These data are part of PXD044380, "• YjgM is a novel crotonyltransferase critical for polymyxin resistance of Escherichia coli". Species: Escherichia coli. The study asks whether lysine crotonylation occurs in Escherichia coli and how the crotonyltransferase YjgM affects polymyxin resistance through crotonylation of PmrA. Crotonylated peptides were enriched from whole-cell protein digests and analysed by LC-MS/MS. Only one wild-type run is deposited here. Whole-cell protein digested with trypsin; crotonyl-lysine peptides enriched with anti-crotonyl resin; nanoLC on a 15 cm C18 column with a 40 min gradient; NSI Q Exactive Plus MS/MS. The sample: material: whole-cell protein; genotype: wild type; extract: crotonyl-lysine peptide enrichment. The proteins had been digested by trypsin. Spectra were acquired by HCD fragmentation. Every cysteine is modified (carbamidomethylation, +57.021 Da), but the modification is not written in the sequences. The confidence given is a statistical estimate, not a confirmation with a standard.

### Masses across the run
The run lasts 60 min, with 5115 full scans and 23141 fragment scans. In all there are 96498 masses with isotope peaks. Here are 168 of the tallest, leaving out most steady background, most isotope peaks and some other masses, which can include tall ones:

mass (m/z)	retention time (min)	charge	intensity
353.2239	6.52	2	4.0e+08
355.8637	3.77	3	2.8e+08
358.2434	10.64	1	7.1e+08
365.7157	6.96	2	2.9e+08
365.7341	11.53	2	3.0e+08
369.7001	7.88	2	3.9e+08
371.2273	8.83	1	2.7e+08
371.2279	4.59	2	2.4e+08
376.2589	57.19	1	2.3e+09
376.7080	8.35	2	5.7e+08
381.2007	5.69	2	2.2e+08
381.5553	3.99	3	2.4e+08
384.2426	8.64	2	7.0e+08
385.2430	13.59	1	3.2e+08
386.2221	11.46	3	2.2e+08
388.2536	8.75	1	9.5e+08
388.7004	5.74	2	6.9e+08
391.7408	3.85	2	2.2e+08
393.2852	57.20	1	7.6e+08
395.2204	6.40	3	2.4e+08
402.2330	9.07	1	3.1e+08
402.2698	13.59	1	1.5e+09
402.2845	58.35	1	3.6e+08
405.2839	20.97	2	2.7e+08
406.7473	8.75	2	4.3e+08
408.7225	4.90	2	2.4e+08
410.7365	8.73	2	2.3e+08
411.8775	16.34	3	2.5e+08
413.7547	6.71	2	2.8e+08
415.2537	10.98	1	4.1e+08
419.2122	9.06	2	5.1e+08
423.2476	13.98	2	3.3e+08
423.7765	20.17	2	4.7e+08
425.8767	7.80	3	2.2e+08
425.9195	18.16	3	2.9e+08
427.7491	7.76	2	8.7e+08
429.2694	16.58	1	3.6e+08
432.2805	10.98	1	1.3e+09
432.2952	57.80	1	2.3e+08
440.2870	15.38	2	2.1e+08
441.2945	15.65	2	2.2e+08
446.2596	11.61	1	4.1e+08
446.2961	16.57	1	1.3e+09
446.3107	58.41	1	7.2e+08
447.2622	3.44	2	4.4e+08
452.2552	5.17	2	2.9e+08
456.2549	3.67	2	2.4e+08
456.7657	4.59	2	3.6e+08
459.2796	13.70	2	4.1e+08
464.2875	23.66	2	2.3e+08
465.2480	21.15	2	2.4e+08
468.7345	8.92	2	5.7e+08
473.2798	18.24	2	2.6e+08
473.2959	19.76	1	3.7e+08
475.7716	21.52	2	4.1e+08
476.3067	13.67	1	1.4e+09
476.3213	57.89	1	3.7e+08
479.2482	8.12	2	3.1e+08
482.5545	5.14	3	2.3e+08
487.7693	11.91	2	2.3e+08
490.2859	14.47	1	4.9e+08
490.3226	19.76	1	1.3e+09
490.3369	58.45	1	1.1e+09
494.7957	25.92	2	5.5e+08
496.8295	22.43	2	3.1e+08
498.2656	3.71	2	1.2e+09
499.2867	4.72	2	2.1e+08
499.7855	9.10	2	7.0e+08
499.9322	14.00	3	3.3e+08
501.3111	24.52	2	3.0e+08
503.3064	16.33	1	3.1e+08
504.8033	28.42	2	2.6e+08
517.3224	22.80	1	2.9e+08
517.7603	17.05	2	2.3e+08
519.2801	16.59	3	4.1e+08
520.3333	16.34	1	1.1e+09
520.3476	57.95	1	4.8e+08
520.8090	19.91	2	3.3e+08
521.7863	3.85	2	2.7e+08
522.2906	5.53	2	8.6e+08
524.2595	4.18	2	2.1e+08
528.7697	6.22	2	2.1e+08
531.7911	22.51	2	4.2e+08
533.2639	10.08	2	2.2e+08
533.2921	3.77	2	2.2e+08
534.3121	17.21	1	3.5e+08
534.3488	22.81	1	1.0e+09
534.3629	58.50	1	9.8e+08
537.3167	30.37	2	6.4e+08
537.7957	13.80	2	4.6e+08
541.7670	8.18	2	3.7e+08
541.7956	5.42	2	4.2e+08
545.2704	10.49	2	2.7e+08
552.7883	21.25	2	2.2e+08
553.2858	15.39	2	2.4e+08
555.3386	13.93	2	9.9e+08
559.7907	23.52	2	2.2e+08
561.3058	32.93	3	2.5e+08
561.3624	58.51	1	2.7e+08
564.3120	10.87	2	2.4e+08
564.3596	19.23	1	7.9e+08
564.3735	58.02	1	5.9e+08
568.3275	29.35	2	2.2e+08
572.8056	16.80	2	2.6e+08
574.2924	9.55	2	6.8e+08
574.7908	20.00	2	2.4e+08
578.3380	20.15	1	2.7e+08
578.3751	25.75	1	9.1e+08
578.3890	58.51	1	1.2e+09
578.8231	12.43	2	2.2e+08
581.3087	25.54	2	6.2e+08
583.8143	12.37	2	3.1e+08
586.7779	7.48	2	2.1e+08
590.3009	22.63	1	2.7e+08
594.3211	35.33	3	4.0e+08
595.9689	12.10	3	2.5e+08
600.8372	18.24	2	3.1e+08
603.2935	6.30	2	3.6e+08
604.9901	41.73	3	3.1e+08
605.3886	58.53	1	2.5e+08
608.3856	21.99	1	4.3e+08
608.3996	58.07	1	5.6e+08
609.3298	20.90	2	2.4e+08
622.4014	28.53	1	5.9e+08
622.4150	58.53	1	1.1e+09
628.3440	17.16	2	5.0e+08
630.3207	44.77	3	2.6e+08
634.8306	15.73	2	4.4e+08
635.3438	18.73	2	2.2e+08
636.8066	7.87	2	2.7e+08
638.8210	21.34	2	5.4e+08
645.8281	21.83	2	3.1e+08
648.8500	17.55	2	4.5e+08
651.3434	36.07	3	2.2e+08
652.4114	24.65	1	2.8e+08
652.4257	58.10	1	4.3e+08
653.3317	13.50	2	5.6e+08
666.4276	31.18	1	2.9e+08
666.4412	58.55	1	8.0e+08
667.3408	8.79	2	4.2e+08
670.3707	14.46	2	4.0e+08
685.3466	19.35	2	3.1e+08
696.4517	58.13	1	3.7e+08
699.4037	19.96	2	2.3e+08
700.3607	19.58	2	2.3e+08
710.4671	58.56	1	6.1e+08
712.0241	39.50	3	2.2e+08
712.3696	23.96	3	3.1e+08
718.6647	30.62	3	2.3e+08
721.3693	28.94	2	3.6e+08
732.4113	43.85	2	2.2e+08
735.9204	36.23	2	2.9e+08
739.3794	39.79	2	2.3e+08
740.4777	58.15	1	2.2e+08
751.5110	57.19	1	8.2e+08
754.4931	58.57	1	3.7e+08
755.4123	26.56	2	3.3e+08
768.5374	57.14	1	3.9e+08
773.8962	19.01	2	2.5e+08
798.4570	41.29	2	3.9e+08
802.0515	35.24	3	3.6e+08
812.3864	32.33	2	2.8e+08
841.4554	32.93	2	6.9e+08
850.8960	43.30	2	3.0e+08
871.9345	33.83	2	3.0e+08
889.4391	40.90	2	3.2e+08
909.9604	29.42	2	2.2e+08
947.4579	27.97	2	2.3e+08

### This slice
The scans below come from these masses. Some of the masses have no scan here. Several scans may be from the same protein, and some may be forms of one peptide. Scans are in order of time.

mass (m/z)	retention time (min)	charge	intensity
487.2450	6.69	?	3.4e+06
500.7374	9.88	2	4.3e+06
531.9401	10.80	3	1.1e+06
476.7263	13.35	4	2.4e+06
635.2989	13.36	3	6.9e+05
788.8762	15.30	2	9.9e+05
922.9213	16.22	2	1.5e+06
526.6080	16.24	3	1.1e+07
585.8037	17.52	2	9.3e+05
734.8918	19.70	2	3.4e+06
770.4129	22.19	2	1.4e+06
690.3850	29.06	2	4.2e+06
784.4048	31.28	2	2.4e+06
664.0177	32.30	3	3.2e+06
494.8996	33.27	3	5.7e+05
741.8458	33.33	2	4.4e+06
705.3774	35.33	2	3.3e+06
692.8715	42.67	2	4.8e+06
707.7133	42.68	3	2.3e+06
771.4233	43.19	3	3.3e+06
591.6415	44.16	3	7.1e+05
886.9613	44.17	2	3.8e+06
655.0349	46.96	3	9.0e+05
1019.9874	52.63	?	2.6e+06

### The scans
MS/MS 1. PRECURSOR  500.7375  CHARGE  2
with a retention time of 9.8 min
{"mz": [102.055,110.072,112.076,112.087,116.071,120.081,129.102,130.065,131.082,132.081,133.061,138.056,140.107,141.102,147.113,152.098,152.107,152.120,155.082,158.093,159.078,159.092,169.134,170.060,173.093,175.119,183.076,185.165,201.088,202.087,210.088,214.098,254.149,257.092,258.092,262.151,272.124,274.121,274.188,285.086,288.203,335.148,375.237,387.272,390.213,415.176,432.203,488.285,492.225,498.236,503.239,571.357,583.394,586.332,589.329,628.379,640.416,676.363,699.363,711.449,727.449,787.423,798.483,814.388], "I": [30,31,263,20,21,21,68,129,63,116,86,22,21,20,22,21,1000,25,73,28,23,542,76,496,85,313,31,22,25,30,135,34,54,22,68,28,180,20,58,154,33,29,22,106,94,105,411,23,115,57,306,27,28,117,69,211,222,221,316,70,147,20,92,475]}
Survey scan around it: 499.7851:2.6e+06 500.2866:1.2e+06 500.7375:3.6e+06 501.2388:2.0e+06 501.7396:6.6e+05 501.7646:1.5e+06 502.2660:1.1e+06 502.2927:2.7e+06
Candidate: WDK(+68.03)APCR, probability 99%
Protein: Periplasmic nitrate reductase (napA, P33937)
Interpreted peaks:
112.087,immonium R-NH3
158.093,y1-NH3
159.092,immonium W
175.119,y1
274.121,a2
335.148,y2
415.176,y3-NH3
432.203,y3
492.225,precursor-NH3^2
498.236,b3
503.239,y4
699.363,y5
814.388,y6

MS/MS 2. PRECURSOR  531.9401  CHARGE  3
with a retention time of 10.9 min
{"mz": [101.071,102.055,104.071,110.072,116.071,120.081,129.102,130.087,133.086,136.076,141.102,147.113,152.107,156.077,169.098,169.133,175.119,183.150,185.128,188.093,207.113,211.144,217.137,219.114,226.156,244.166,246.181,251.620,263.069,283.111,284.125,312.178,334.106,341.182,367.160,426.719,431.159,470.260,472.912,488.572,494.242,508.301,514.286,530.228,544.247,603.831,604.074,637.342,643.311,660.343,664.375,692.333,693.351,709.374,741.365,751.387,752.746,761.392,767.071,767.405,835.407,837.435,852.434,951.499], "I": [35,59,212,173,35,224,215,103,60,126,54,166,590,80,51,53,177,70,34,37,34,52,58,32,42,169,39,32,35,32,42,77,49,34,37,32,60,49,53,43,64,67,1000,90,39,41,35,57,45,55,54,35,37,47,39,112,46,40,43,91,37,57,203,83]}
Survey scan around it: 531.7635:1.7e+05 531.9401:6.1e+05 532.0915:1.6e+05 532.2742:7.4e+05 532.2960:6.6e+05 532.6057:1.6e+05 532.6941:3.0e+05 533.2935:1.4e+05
Candidate: LPADM(+15.99)VVTNEK(+68.03)HR, probability 99%
Protein: Periplasmic nitrate reductase (napA, P33937)
Interpreted peaks:
102.055,immonium E
110.072,immonium H
175.119,y1
183.150,a2
211.144,b2
284.125,int PAD
312.178,y2
334.106,int ADM(+15.99)
426.719,y6^2
431.159,int PADM(+15.99)
494.242,y12^3
508.301,y3
530.228,int PADM(+15.99)V
544.247,b5
637.342,y4
643.311,b6
660.343,y11-CH4SO^2
692.333,y11^2
751.387,y5
835.407,y6-NH3
852.434,y6
951.499,y7

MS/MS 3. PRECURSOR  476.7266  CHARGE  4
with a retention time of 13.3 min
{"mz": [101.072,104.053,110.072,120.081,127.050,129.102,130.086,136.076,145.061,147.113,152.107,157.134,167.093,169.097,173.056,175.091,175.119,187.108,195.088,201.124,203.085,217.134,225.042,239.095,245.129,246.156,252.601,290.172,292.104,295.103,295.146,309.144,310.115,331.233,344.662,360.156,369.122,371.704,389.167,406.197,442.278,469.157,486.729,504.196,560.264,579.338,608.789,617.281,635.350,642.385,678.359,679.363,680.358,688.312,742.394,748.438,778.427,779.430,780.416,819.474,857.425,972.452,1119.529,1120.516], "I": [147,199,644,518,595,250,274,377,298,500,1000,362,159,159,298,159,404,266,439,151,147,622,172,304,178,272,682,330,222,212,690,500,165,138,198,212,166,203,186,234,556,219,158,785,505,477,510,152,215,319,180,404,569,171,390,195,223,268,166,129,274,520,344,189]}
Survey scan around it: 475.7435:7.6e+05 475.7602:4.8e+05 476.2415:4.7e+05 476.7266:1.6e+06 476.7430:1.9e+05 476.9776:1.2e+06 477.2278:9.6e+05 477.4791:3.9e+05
Candidate: GHGHDLAPFDDYHK(+68.03)AR, probability 99%
Protein: Periplasmic nitrate reductase (napA, P33937)
Interpreted peaks:
110.072,immonium H
120.081,immonium F
136.076,immonium Y
167.093,a2
169.097,int AP
175.119,y1
195.088,b2
217.134,int PF-CO
245.129,int PF
246.156,y2
252.601,b5^2
290.172,y4^2
309.144,b6^2
310.115,int GHD
344.662,b7^2
360.156,int PFD
371.704,y5^2
389.167,b4
406.197,y9^3
442.278,y3
486.729,y7^2
504.196,b5
560.264,y8^2
579.338,y4
608.789,y9^2
617.281,b6
688.312,b7
742.394,y5
857.425,y6
972.452,y7
1119.529,y8

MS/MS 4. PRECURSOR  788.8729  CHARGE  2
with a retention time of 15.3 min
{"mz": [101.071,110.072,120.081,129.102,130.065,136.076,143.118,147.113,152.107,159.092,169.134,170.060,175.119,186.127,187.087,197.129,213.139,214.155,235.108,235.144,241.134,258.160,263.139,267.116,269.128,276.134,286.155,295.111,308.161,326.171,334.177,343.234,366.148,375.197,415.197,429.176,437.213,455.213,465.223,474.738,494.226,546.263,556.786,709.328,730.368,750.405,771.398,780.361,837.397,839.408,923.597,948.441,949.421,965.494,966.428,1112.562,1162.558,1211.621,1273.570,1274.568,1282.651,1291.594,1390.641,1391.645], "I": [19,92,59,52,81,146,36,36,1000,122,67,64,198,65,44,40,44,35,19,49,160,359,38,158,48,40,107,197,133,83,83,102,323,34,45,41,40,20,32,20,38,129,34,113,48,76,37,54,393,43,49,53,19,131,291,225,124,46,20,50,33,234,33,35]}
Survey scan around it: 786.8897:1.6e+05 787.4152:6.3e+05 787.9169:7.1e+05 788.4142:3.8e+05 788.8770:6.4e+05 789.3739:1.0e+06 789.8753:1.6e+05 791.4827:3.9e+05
Candidate: WVEK(+68.03)EGAYGNAER, probability 90%
Protein: Periplasmic nitrate reductase (napA, P33937)
Interpreted peaks:
136.076,immonium Y
159.092,immonium W
175.119,y1
258.160,a2
286.155,b2
375.197,y3
415.197,b3
455.213,int EK(+68.03)E
546.263,y5
709.328,y6
780.361,y7
966.428,y9
1162.558,y10
1274.568,y11-NH3
1291.594,y11

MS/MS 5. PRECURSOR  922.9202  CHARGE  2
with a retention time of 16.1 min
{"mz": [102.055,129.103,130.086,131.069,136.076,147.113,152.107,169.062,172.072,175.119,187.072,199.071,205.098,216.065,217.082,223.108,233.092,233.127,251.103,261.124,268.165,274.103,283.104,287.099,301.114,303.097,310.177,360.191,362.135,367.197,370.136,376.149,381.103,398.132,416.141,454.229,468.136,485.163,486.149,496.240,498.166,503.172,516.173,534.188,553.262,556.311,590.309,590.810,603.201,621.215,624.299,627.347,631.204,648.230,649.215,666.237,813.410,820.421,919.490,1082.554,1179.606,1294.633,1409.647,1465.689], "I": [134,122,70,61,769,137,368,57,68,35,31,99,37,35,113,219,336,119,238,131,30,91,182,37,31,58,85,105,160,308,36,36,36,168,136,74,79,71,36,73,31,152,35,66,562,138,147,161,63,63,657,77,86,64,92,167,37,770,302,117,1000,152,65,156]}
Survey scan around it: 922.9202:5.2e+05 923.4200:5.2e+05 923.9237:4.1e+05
Candidate: YSEGNDPYVK(+68.03)AGEGYK, probability 99%
Protein: Periplasmic nitrate reductase (napA, P33937)
Interpreted peaks:
102.055,immonium E
129.103,y1-H2O
130.086,y1-NH3
136.076,immonium Y
147.113,y1
169.062,int EG-H2O
172.072,int GN
187.072,int EG
199.071,int SE-H2O
217.082,int SE
223.108,a2
233.092,b2-H2O
233.127,int PY-CO
251.103,b2
261.124,int PY
268.165,int K(+68.03)A
274.103,int SEG
283.104,int EGN-H2O
287.099,int GND
301.114,int EGN
310.177,y2
360.191,int PYV
362.135,b3-H2O
367.197,y3
376.149,int DPY
416.141,int EGND
454.229,int K(+68.03)AGE
496.240,y4
534.188,b5-NH3
553.262,y5
556.311,int PYVK(+68.03)
590.309,y10^2
590.810,y10^2 13C
624.299,y6
627.347,int PYVK(+68.03)A
648.230,b6-H2O
649.215,b6-NH3
666.237,b6
820.421,y7
919.490,y8
1082.554,y9
1179.606,y10
1294.633,y11
1465.689,y13

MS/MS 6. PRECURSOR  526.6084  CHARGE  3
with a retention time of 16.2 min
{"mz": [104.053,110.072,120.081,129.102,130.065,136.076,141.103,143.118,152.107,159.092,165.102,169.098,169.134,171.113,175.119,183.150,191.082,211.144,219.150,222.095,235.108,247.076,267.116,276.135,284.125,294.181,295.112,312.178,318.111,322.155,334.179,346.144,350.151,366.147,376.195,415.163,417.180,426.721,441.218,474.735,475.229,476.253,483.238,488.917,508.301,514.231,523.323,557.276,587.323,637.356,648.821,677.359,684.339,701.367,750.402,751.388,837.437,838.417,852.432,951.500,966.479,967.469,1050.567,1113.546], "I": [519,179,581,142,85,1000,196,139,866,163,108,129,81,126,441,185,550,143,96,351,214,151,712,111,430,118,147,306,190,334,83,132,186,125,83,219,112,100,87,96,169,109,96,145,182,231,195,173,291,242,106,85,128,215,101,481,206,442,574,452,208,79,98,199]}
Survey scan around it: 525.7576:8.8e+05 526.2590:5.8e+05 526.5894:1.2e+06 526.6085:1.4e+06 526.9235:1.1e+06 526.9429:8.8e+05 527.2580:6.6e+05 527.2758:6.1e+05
Relative to scan 2, this peptide measures about 16.00 Da lighter. Recurring here: that scan's b2, y1, y2, y3, y5, y6, y6^2 and y7. Shifted by that mass, divided by the ion's charge: scan 2's y11^2 to 684.339, y12^3 to 488.917.
Candidate: LPADMVVTNEK(+68.03)HR, probability 99%
Protein: Periplasmic nitrate reductase (napA, P33937)
Interpreted peaks:
104.053,immonium M
110.072,immonium H
175.119,y1
183.150,a2
211.144,b2
284.125,int PAD
312.178,y2
318.111,int ADM
346.144,int DMV
376.195,y5^2
415.163,int PADM
417.180,int ADMV
426.721,y6^2
476.253,y7^2
488.917,y12^3
508.301,y3
514.231,int PADMV
648.821,y10^2
684.339,y11^2
751.388,y5
852.432,y6
951.500,y7
1050.567,y8

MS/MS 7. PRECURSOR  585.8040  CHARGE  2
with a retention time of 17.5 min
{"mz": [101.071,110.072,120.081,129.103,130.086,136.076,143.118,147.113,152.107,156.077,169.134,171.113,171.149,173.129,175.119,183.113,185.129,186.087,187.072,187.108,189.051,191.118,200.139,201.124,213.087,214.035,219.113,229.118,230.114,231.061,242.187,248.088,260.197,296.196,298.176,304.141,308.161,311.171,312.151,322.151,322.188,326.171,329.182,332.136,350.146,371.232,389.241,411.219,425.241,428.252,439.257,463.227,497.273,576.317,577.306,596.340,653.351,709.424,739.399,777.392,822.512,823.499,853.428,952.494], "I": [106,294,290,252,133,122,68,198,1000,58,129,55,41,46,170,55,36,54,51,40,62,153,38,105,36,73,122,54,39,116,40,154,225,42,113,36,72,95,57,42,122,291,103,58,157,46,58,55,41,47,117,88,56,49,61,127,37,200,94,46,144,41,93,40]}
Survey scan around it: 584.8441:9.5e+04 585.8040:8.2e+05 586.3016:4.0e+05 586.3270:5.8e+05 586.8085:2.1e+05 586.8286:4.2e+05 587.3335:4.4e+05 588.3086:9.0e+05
Candidate: AFVAEYTLEK, probability 85%; alternatively AFVAEYTELK, probability 10%
The order of two neighbouring residues is in doubt.
Protein: Periplasmic nitrate reductase (napA, P33937)
Interpreted peaks under the best match:
120.081,immonium F
129.103,y1-H2O
130.086,y1-NH3
136.076,immonium Y
147.113,y1
191.118,a2
219.113,b2
371.232,y3-H2O
389.241,y3
653.351,y5
853.428,y7
952.494,y8

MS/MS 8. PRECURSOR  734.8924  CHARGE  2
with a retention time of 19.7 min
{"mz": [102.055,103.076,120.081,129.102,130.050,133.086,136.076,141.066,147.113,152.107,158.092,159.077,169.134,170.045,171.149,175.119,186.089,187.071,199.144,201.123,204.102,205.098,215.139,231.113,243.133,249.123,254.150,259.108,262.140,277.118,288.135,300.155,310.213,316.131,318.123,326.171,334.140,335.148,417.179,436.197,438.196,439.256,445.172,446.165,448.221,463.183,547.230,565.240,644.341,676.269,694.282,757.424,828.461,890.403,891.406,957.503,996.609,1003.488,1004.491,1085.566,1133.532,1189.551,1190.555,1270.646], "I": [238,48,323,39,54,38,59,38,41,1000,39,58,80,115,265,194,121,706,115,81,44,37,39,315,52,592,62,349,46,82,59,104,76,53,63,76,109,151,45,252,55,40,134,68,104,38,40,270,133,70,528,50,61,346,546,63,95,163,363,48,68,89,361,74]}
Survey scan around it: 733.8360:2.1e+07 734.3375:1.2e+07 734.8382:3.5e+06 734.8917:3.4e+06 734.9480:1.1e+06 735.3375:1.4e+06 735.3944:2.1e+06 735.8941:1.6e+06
Candidate: VVGQQEAIK(+68.03)WDK, probability 40%
Protein: Periplasmic nitrate reductase (napA, P33937), if the peptide is right
Interpreted peaks:
102.055,immonium E
129.102,y1-H2O
147.113,y1
171.149,a2
199.144,b2
262.140,y2
448.221,y3
644.341,y4
757.424,y5
828.461,y6
957.503,y7
1085.566,y8
1270.646,y10

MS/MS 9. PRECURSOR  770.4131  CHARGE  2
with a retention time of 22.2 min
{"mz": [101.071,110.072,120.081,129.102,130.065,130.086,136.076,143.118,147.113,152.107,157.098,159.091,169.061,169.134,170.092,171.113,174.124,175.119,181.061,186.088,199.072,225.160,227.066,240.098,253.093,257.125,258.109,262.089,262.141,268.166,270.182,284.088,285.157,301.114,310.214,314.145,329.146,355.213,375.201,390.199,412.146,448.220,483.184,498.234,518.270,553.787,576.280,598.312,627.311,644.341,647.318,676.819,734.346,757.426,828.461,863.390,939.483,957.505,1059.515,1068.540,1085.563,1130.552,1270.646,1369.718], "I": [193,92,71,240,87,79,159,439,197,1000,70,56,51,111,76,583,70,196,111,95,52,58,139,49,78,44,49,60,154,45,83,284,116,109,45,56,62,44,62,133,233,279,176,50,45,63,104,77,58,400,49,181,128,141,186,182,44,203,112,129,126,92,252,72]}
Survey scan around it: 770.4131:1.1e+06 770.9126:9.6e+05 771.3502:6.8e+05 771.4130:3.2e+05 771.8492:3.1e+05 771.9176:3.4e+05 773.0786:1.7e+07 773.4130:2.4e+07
Candidate: AVVGQQEAIK(+68.03)WDK, probability 99%
Protein: Periplasmic nitrate reductase (napA, P33937)
Interpreted peaks:
101.071,immonium Q
129.102,y1-H2O
130.086,y1-NH3
143.118,a2
147.113,y1
159.091,immonium W
171.113,b2
262.141,y2
270.182,b3
285.157,int VGQ
314.145,int GQQ
329.146,int QEA
448.220,y3
498.234,int K(+68.03)WD
598.312,y9-H2O^2
627.311,y4-NH3
644.341,y4
757.426,y5
828.461,y6
957.505,y7
1068.540,y8-NH3
1085.563,y8
1270.646,y10
1369.718,y11

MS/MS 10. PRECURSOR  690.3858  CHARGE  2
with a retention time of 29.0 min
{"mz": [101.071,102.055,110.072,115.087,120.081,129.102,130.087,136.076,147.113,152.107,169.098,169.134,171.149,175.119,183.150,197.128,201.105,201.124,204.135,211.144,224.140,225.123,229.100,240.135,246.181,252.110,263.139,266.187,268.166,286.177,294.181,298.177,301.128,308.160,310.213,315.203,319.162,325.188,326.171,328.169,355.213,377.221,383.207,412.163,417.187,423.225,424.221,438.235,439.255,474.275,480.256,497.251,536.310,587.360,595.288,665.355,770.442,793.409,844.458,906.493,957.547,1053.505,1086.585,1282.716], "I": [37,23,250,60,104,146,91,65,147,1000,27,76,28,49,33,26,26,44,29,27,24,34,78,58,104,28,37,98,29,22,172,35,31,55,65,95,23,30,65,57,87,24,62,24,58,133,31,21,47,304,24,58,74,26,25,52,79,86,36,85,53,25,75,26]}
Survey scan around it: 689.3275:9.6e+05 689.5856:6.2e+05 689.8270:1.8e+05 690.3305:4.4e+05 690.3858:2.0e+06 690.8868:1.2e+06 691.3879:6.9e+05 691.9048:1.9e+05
Candidate: K(+68.03)WNIPSGTIPAK, probability 60%
Protein: Periplasmic nitrate reductase (napA, P33937), if the peptide is right
Interpreted peaks:
129.102,y1-H2O
130.087,y1-NH3
147.113,y1
169.134,a1
201.124,y2-NH3
298.177,y3-NH3
315.203,y3
355.213,a2
383.207,b2
497.251,b3
770.442,y8

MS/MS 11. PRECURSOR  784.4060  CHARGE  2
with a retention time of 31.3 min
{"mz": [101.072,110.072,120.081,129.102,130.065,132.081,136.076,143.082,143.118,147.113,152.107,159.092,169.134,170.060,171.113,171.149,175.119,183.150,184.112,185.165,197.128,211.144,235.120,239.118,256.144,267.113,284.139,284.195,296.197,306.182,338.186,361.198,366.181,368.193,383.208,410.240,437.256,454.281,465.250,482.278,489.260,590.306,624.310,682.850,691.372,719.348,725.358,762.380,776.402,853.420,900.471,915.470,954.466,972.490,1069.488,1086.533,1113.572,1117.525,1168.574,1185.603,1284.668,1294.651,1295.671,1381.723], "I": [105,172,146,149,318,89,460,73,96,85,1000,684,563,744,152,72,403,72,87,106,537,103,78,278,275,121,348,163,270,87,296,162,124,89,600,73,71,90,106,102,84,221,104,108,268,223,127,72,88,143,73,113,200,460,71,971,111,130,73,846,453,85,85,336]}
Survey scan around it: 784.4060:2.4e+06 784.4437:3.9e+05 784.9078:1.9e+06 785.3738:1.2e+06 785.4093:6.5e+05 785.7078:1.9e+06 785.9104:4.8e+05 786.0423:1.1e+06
Candidate: WPVVNGK(+68.03)ETQWR, probability 99%
Protein: Periplasmic nitrate reductase (napA, P33937)
Interpreted peaks:
101.072,immonium Q
159.092,immonium W
169.134,int PV-CO
175.119,y1
197.128,int PV
256.144,a2
284.139,b2
296.197,int PVV
361.198,y2
368.193,int NGK(+68.03)
383.208,b3
410.240,int PVVN
454.281,a4
482.278,b4
489.260,y3
590.306,y4
682.850,y11-NH3^2
691.372,y11^2
719.348,y5
915.470,y6
972.490,y7
1086.533,y8
1168.574,y9-NH3
1185.603,y9
1284.668,y10
1381.723,y11
Further peaks fit a co-eluting peptide: YDANNIYLAAQYTQTYNATR (3+, m/z 785.37): y5 624.310, y6 725.358, y7 853.420, y8 954.466, y9 1117.525

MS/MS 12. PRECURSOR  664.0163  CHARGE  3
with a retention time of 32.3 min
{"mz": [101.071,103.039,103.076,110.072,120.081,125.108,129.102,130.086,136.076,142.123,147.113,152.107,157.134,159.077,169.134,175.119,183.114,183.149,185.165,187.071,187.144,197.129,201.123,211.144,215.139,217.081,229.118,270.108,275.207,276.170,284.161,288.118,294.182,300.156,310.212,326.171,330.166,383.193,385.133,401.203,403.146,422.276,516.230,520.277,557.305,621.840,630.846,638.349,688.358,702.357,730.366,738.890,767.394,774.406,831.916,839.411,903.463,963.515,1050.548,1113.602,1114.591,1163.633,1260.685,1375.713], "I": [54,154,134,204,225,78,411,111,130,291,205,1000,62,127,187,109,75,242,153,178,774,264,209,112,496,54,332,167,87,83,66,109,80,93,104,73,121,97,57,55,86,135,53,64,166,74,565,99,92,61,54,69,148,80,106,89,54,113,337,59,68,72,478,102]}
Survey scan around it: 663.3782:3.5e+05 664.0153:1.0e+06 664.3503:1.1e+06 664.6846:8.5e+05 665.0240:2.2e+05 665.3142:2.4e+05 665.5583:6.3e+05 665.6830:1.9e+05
Candidate: LTLDATDPLSK(+68.03)ETDFKK, probability 99%
Protein: Periplasmic nitrate reductase (napA, P33937)
Interpreted peaks:
120.081,immonium F
129.102,y1-H2O
130.086,y1-NH3
147.113,y1
159.077,int DA-CO
183.114,int LS-H2O
183.149,int PL-CO
187.071,int DA
187.144,a2
197.129,b2-H2O
201.123,int LS
211.144,int PL
215.139,b2
217.081,int TD
229.118,int LD
270.108,int DAT-H2O
275.207,y2
276.170,int FK
284.161,int SK(+68.03)
288.118,int DAT
300.156,int LDA
310.212,b3-H2O
326.171,int K(+68.03)E
330.166,int TLD
401.203,int TLDA
403.146,int DATD
422.276,y3
520.277,y4-NH3
621.840,y10-H2O^2
630.846,y10^2
638.349,y5
688.358,y11^2
730.366,b7
738.890,y12^2
767.394,y6
774.406,y13^2
831.916,y14^2
963.515,y7
1050.548,y8
1163.633,y9
1260.685,y10
1375.713,y11

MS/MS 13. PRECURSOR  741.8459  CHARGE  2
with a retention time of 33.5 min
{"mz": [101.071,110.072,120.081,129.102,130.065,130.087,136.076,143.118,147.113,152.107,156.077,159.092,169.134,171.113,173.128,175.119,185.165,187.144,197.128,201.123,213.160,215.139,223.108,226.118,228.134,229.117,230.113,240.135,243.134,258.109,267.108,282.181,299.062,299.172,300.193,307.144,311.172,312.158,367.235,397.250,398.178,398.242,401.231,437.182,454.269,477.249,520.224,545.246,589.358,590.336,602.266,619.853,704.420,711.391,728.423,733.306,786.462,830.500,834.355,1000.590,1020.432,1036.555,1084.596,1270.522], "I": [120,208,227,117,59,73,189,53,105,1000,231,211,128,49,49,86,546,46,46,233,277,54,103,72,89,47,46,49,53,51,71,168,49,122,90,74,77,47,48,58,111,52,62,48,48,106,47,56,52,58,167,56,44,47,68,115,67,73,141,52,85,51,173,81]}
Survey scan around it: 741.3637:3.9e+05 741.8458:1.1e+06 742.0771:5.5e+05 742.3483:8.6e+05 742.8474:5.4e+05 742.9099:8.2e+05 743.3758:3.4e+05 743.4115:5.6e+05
Candidate: VISYWTMGFNQH, probability 99%
Protein: Periplasmic nitrate reductase (napA, P33937)
Interpreted peaks:
101.071,immonium Q
110.072,immonium H
120.081,immonium F
136.076,immonium Y
156.077,y1
159.092,immonium W
173.128,int IS-CO
185.165,a2
201.123,int IS
213.160,b2
267.108,y2-NH3
282.181,b3-H2O
300.193,b3
398.178,y3
437.182,int SYW
545.246,y4
602.266,y5
733.306,y6
834.355,y7
1020.432,y8
1270.522,y10

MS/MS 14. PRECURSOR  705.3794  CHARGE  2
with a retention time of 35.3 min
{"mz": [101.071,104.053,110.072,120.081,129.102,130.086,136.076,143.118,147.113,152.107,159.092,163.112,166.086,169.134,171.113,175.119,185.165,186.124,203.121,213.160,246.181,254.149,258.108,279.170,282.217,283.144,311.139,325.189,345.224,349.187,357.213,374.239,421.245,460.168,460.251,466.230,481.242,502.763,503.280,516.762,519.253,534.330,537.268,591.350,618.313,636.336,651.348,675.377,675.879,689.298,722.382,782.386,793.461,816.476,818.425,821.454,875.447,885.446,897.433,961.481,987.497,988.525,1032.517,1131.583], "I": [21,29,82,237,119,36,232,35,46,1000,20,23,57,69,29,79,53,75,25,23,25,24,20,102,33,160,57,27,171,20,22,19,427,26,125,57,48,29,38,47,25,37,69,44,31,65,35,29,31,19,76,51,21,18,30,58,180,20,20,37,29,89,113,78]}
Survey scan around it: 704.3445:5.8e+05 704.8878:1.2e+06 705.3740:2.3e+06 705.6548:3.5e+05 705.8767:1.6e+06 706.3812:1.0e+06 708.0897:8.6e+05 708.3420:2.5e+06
Candidate: FYGKPDGK(+68.03)AVIF, probability 40%
Protein: Periplasmic nitrate reductase (napA, P33937), if the peptide is right
Interpreted peaks:
120.081,immonium F
136.076,immonium Y
166.086,y1
279.170,y2
283.144,a2
311.139,b2
325.189,int GK(+68.03)A
349.187,int YGK
466.230,int PDGK(+68.03)
481.242,b8^2
516.762,b9^2
537.268,int PDGK(+68.03)A
636.336,int PDGK(+68.03)AV
961.481,b8
1032.517,b9
1131.583,b10

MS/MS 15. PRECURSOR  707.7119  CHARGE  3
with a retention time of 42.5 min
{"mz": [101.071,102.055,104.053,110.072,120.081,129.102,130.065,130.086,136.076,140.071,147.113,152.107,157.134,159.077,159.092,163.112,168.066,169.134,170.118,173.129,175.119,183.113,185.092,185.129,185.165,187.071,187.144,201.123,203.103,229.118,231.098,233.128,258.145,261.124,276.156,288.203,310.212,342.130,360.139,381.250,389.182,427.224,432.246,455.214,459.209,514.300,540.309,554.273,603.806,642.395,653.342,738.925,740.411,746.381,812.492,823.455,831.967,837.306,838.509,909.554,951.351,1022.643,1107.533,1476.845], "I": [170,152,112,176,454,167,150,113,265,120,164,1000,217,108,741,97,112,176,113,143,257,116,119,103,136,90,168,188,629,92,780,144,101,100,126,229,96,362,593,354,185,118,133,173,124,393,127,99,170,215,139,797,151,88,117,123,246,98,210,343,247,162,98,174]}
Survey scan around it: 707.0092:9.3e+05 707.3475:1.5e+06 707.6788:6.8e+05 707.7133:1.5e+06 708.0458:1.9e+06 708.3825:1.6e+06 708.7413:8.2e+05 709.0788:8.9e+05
Candidate: TEEVWPEDLLAK(+68.03)KPELR, probability 95%
Protein: Periplasmic nitrate reductase (napA, P33937)
Interpreted peaks:
102.055,immonium E
157.134,int LA-CO
159.092,immonium W
175.119,y1
185.129,int LA
201.123,int EV-CO
203.103,a2
229.118,int EV
231.098,b2
288.203,y2
342.130,b3-H2O
360.139,b3
381.250,int LAK(+68.03)
455.214,int PEDL
459.209,b4
514.300,y4
642.395,y5
738.925,y12^2
823.455,y13-NH3^2
831.967,y13^2
838.509,y6
909.554,y7
1022.643,y8
1476.845,y12

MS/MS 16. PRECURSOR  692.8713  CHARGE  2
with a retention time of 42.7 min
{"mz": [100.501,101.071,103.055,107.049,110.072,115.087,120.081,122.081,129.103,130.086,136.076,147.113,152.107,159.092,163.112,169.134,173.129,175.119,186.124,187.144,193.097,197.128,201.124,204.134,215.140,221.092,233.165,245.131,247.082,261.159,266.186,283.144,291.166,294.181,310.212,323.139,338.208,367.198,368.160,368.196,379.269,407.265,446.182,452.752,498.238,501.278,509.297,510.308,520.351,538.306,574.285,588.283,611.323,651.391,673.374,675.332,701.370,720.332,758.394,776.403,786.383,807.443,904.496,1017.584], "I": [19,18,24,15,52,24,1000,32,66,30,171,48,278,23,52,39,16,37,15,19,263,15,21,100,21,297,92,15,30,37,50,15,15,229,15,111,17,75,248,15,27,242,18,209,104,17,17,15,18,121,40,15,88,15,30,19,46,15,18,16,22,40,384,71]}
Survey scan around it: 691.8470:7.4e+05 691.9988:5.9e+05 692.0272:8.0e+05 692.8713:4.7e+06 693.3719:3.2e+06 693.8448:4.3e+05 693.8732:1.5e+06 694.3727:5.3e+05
Candidate: GYFLPK(+68.03)IMYGK, probability 99%
Protein: Periplasmic nitrate reductase (napA, P33937)
Interpreted peaks:
120.081,immonium F
129.103,y1-H2O
130.086,y1-NH3
136.076,immonium Y
147.113,y1
186.124,y2-H2O
193.097,a2
204.134,y2
221.092,b2
233.165,int FL-CO
245.131,int IM
261.159,int FL
266.186,int PK(+68.03)-CO
294.181,int PK(+68.03)
310.212,int K(+68.03)I
367.198,y3
368.160,b3
407.265,int LPK(+68.03)
452.752,y7^2
498.238,y4
509.297,y8^2
520.351,int LPK(+68.03)I
538.306,int PK(+68.03)IM
611.323,y5
701.370,int PK(+68.03)IMY
758.394,int PK(+68.03)IMYG
807.443,y6
904.496,y7
1017.584,y8

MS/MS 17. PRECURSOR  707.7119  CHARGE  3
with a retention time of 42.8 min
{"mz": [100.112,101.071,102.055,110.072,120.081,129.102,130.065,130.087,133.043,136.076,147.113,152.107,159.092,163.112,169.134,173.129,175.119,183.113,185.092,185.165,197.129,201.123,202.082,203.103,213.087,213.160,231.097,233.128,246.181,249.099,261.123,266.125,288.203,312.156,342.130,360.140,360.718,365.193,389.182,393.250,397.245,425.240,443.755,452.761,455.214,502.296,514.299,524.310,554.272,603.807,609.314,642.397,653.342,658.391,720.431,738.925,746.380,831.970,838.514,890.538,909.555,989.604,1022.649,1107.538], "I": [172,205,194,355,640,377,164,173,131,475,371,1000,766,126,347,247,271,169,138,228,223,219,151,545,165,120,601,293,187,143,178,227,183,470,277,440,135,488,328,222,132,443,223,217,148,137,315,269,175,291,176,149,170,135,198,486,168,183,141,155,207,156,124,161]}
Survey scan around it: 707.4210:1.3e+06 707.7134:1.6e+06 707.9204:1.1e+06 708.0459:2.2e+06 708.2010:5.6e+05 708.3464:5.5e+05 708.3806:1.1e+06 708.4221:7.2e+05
The same precursor as scan 15 and at about the same time. The peaks in common include scan 15's y2, y4, y5, y6, y7, y8, y12^2 and y13^2.
Candidate: TEEVWPEDLLAK(+68.03)KPELR, probability 90%; alternatively TEEVWPEDLLAKK(+68.03)PELR, probability 5%
The peaks do not settle the modification site.
Protein: Periplasmic nitrate reductase (napA, P33937)
Interpreted peaks under the best match:
102.055,immonium E
159.092,immonium W
175.119,y1
203.103,a2
213.087,b2-H2O
231.097,b2
288.203,y2
342.130,b3-H2O
360.140,b3
455.214,int PEDL
514.299,y4
642.397,y5
738.925,y12^2
831.970,y13^2
838.514,y6
909.555,y7
1022.649,y8

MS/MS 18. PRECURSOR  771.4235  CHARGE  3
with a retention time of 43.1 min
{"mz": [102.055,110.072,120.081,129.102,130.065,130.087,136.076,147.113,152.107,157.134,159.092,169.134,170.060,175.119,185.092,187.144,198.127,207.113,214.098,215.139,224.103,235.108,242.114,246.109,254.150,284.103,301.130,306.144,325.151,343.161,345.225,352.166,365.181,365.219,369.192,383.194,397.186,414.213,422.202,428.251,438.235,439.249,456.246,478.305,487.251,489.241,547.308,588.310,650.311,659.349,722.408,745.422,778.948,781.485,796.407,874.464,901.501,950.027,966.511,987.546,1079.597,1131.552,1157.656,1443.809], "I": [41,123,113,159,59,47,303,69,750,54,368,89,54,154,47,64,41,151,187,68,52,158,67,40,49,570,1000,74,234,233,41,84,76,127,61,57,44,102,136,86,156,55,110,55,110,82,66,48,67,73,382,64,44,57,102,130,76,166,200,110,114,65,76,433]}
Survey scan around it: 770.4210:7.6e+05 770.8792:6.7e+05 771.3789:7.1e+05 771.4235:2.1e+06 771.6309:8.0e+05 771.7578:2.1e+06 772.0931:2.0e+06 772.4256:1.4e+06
Candidate: WNIPSGTIPAK(+68.03)IGLHAVAQDR, probability 99%
Protein: Periplasmic nitrate reductase (napA, P33937)
Interpreted peaks:
110.072,immonium H
159.092,immonium W
175.119,y1
185.092,int PS
187.144,int TI-CO
215.139,int TI
224.103,int PSG-H2O
242.114,int PSG
246.109,int SGT
284.103,b2-NH3
301.130,b2
343.161,int PSGT
365.219,int PAK(+68.03)
397.186,b3-NH3
414.213,b3
456.246,int PSGTI
478.305,int IPAK(+68.03)
489.241,y4
588.310,y5
659.349,y6
722.408,y13^2
778.948,y14^2
796.407,y7
901.501,y17^2
950.027,y18^2
966.511,b9
1079.597,y10
1443.809,y13

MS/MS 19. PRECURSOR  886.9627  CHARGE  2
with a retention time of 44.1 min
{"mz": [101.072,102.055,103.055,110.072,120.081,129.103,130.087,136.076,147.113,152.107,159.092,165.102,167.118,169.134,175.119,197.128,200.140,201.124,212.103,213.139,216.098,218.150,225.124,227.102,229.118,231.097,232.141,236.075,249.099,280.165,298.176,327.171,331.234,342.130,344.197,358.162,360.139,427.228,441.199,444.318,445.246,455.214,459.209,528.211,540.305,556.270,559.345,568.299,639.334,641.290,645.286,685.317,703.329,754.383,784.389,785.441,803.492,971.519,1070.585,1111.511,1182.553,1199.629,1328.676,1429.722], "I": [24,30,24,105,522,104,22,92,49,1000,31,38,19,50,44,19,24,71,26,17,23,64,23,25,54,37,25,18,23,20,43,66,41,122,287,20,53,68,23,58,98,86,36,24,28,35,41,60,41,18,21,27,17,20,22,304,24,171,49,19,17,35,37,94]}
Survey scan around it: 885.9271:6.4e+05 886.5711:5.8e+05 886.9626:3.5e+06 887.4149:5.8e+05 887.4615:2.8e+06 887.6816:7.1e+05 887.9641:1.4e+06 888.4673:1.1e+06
Candidate: FK(+68.03)TEEVWPEDLLAK, probability 99%
Protein: Periplasmic nitrate reductase (napA, P33937)
Interpreted peaks:
102.055,immonium E
120.081,immonium F
129.103,y1-H2O
130.087,y1-NH3
147.113,y1
159.092,immonium W
200.140,y2-H2O
201.124,y2-NH3
218.150,y2
227.102,int PE
229.118,int EV
231.097,int TE
280.165,int K(+68.03)T-H2O
298.176,int K(+68.03)T
327.171,b2-NH3
331.234,y3
342.130,int PED
344.197,b2
358.162,int EEV
360.139,int TEE
444.318,y4
445.246,b3
455.214,int PEDL
459.209,int TEEV
528.211,int WPED
559.345,y5
568.299,int PEDLL
639.334,int PEDLLA
685.317,b5-H2O
703.329,b5
784.389,b6-H2O
785.441,y7
971.519,y8
1070.585,y9
1199.629,y10
1328.676,y11
1429.722,y12

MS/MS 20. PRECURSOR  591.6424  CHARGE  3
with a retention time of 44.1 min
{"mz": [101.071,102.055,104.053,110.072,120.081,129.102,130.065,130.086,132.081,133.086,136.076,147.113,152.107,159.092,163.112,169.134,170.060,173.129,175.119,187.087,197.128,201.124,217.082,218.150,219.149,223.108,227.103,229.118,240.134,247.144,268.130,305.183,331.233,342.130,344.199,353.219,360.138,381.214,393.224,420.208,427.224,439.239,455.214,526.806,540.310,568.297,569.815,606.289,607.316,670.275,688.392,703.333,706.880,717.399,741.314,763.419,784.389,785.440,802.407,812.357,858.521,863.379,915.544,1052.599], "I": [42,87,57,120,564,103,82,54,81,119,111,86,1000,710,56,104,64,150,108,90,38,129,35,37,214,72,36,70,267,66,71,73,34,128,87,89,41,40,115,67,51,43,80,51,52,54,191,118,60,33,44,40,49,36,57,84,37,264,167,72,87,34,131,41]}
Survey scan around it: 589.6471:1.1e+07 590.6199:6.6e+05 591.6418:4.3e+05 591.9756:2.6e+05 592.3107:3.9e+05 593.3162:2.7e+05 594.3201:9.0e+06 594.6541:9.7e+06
The same neutral mass as scan 19, at another charge and at about the same time. The peaks in common include that scan's b2, b5, y1, y2, y3 and y7.
Candidate: FK(+68.03)TEEVWPEDLLAK, probability 99%
Protein: Periplasmic nitrate reductase (napA, P33937)
Interpreted peaks:
102.055,immonium E
120.081,immonium F
129.102,y1-H2O
130.086,y1-NH3
147.113,y1
159.092,immonium W
201.124,y2-NH3
218.150,y2
331.233,y3
342.130,int PED
344.199,b2
360.138,int TEE
393.224,y7^2
455.214,int PEDL
568.297,int PEDLL
688.392,y6
703.333,b5
784.389,b6-H2O
785.440,y7
802.407,b6

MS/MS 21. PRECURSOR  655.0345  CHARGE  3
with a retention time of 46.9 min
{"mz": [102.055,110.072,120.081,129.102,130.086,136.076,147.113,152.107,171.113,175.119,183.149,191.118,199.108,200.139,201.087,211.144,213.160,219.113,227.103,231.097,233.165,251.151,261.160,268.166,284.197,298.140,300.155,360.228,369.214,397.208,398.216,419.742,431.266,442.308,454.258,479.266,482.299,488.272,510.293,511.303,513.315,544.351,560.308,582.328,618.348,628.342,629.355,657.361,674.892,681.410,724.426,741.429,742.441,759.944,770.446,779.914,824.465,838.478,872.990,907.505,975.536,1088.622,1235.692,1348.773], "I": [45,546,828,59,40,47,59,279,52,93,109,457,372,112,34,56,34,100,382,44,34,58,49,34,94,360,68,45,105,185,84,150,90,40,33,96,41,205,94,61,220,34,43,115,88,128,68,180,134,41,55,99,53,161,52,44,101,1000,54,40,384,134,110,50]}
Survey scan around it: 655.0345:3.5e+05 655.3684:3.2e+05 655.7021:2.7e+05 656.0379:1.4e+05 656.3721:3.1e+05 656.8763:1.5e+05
Candidate: AFPEAVLFIHPLDAK(+68.03)AR, probability 99%
Protein: Periplasmic nitrate reductase (napA, P33937)
Interpreted peaks:
102.055,immonium E
110.072,immonium H
120.081,immonium F
171.113,int AV
175.119,y1
183.149,int PL-CO
191.118,a2
199.108,int PE-CO
201.087,int EA
211.144,int PL
213.160,int VL
219.113,b2
227.103,int PE
233.165,int LF-CO
251.151,int IH
261.160,int LF
268.166,int AK(+68.03)
284.197,int AVL
298.140,int PEA
300.155,int EAV
360.228,int VLF
397.208,int PEAV
398.216,int FIH
419.742,y7^2
431.266,int AVLF
479.266,y8-H2O^2
488.272,y8^2
510.293,int PEAVL
511.303,int LFIH
513.315,y4
582.328,y15^3
618.348,y10^2
628.342,y5
657.361,int PEAVLF
674.892,y11^2
724.426,y12^2
741.429,y6
759.944,y13^2
824.465,y14^2
838.478,y7
872.990,y15^2
975.536,y8
1088.622,y9
1235.692,y10
1348.773,y11

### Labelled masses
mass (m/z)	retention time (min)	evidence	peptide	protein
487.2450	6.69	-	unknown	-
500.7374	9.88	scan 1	WDK(+68.03)APCR	napA
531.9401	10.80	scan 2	LPADM(+15.99)VVTNEK(+68.03)HR	napA
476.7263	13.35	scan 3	GHGHDLAPFDDYHK(+68.03)AR	napA
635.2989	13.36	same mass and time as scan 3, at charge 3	GHGHDLAPFDDYHK(+68.03)AR	napA
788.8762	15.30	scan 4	WVEK(+68.03)EGAYGNAER	napA
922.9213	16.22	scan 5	YSEGNDPYVK(+68.03)AGEGYK	napA
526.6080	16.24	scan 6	LPADMVVTNEK(+68.03)HR	napA
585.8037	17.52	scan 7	AFVAEYTLEK	napA
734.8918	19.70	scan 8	VVGQQEAIK(+68.03)WDK (only a guess)	napA, if the peptide is right
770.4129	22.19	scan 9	AVVGQQEAIK(+68.03)WDK	napA
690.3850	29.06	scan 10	K(+68.03)WNIPSGTIPAK (uncertain)	napA, if the peptide is right
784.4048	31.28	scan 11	WPVVNGK(+68.03)ETQWR	napA
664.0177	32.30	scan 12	LTLDATDPLSK(+68.03)ETDFKK	napA
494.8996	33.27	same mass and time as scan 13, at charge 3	VISYWTMGFNQH	napA
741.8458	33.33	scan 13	VISYWTMGFNQH	napA
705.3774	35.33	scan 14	FYGKPDGK(+68.03)AVIF (only a guess)	napA, if the peptide is right
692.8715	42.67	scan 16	GYFLPK(+68.03)IMYGK	napA
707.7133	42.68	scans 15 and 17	TEEVWPEDLLAK(+68.03)KPELR	napA
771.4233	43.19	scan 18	WNIPSGTIPAK(+68.03)IGLHAVAQDR	napA
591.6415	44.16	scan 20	FK(+68.03)TEEVWPEDLLAK	napA
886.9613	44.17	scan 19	FK(+68.03)TEEVWPEDLLAK	napA
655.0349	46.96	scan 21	AFPEAVLFIHPLDAK(+68.03)AR	napA
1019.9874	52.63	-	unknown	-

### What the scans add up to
- Scans 1, 2, 3, 4, 5, 6, 7, 9, 11, 12, 13, 15, 16, 17, 18, 19, 20 and 21: 15 peptides of Periplasmic nitrate reductase (napA, P33937). These scans cover residues 31-47, 84-94, 331-340, 366-377, 427-439, 446-466, 528-540, 569-587, 639-654, 658-685, 740-756 and 804-820 of its 828 residues. Scans 8, 10 and 14 may belong here too.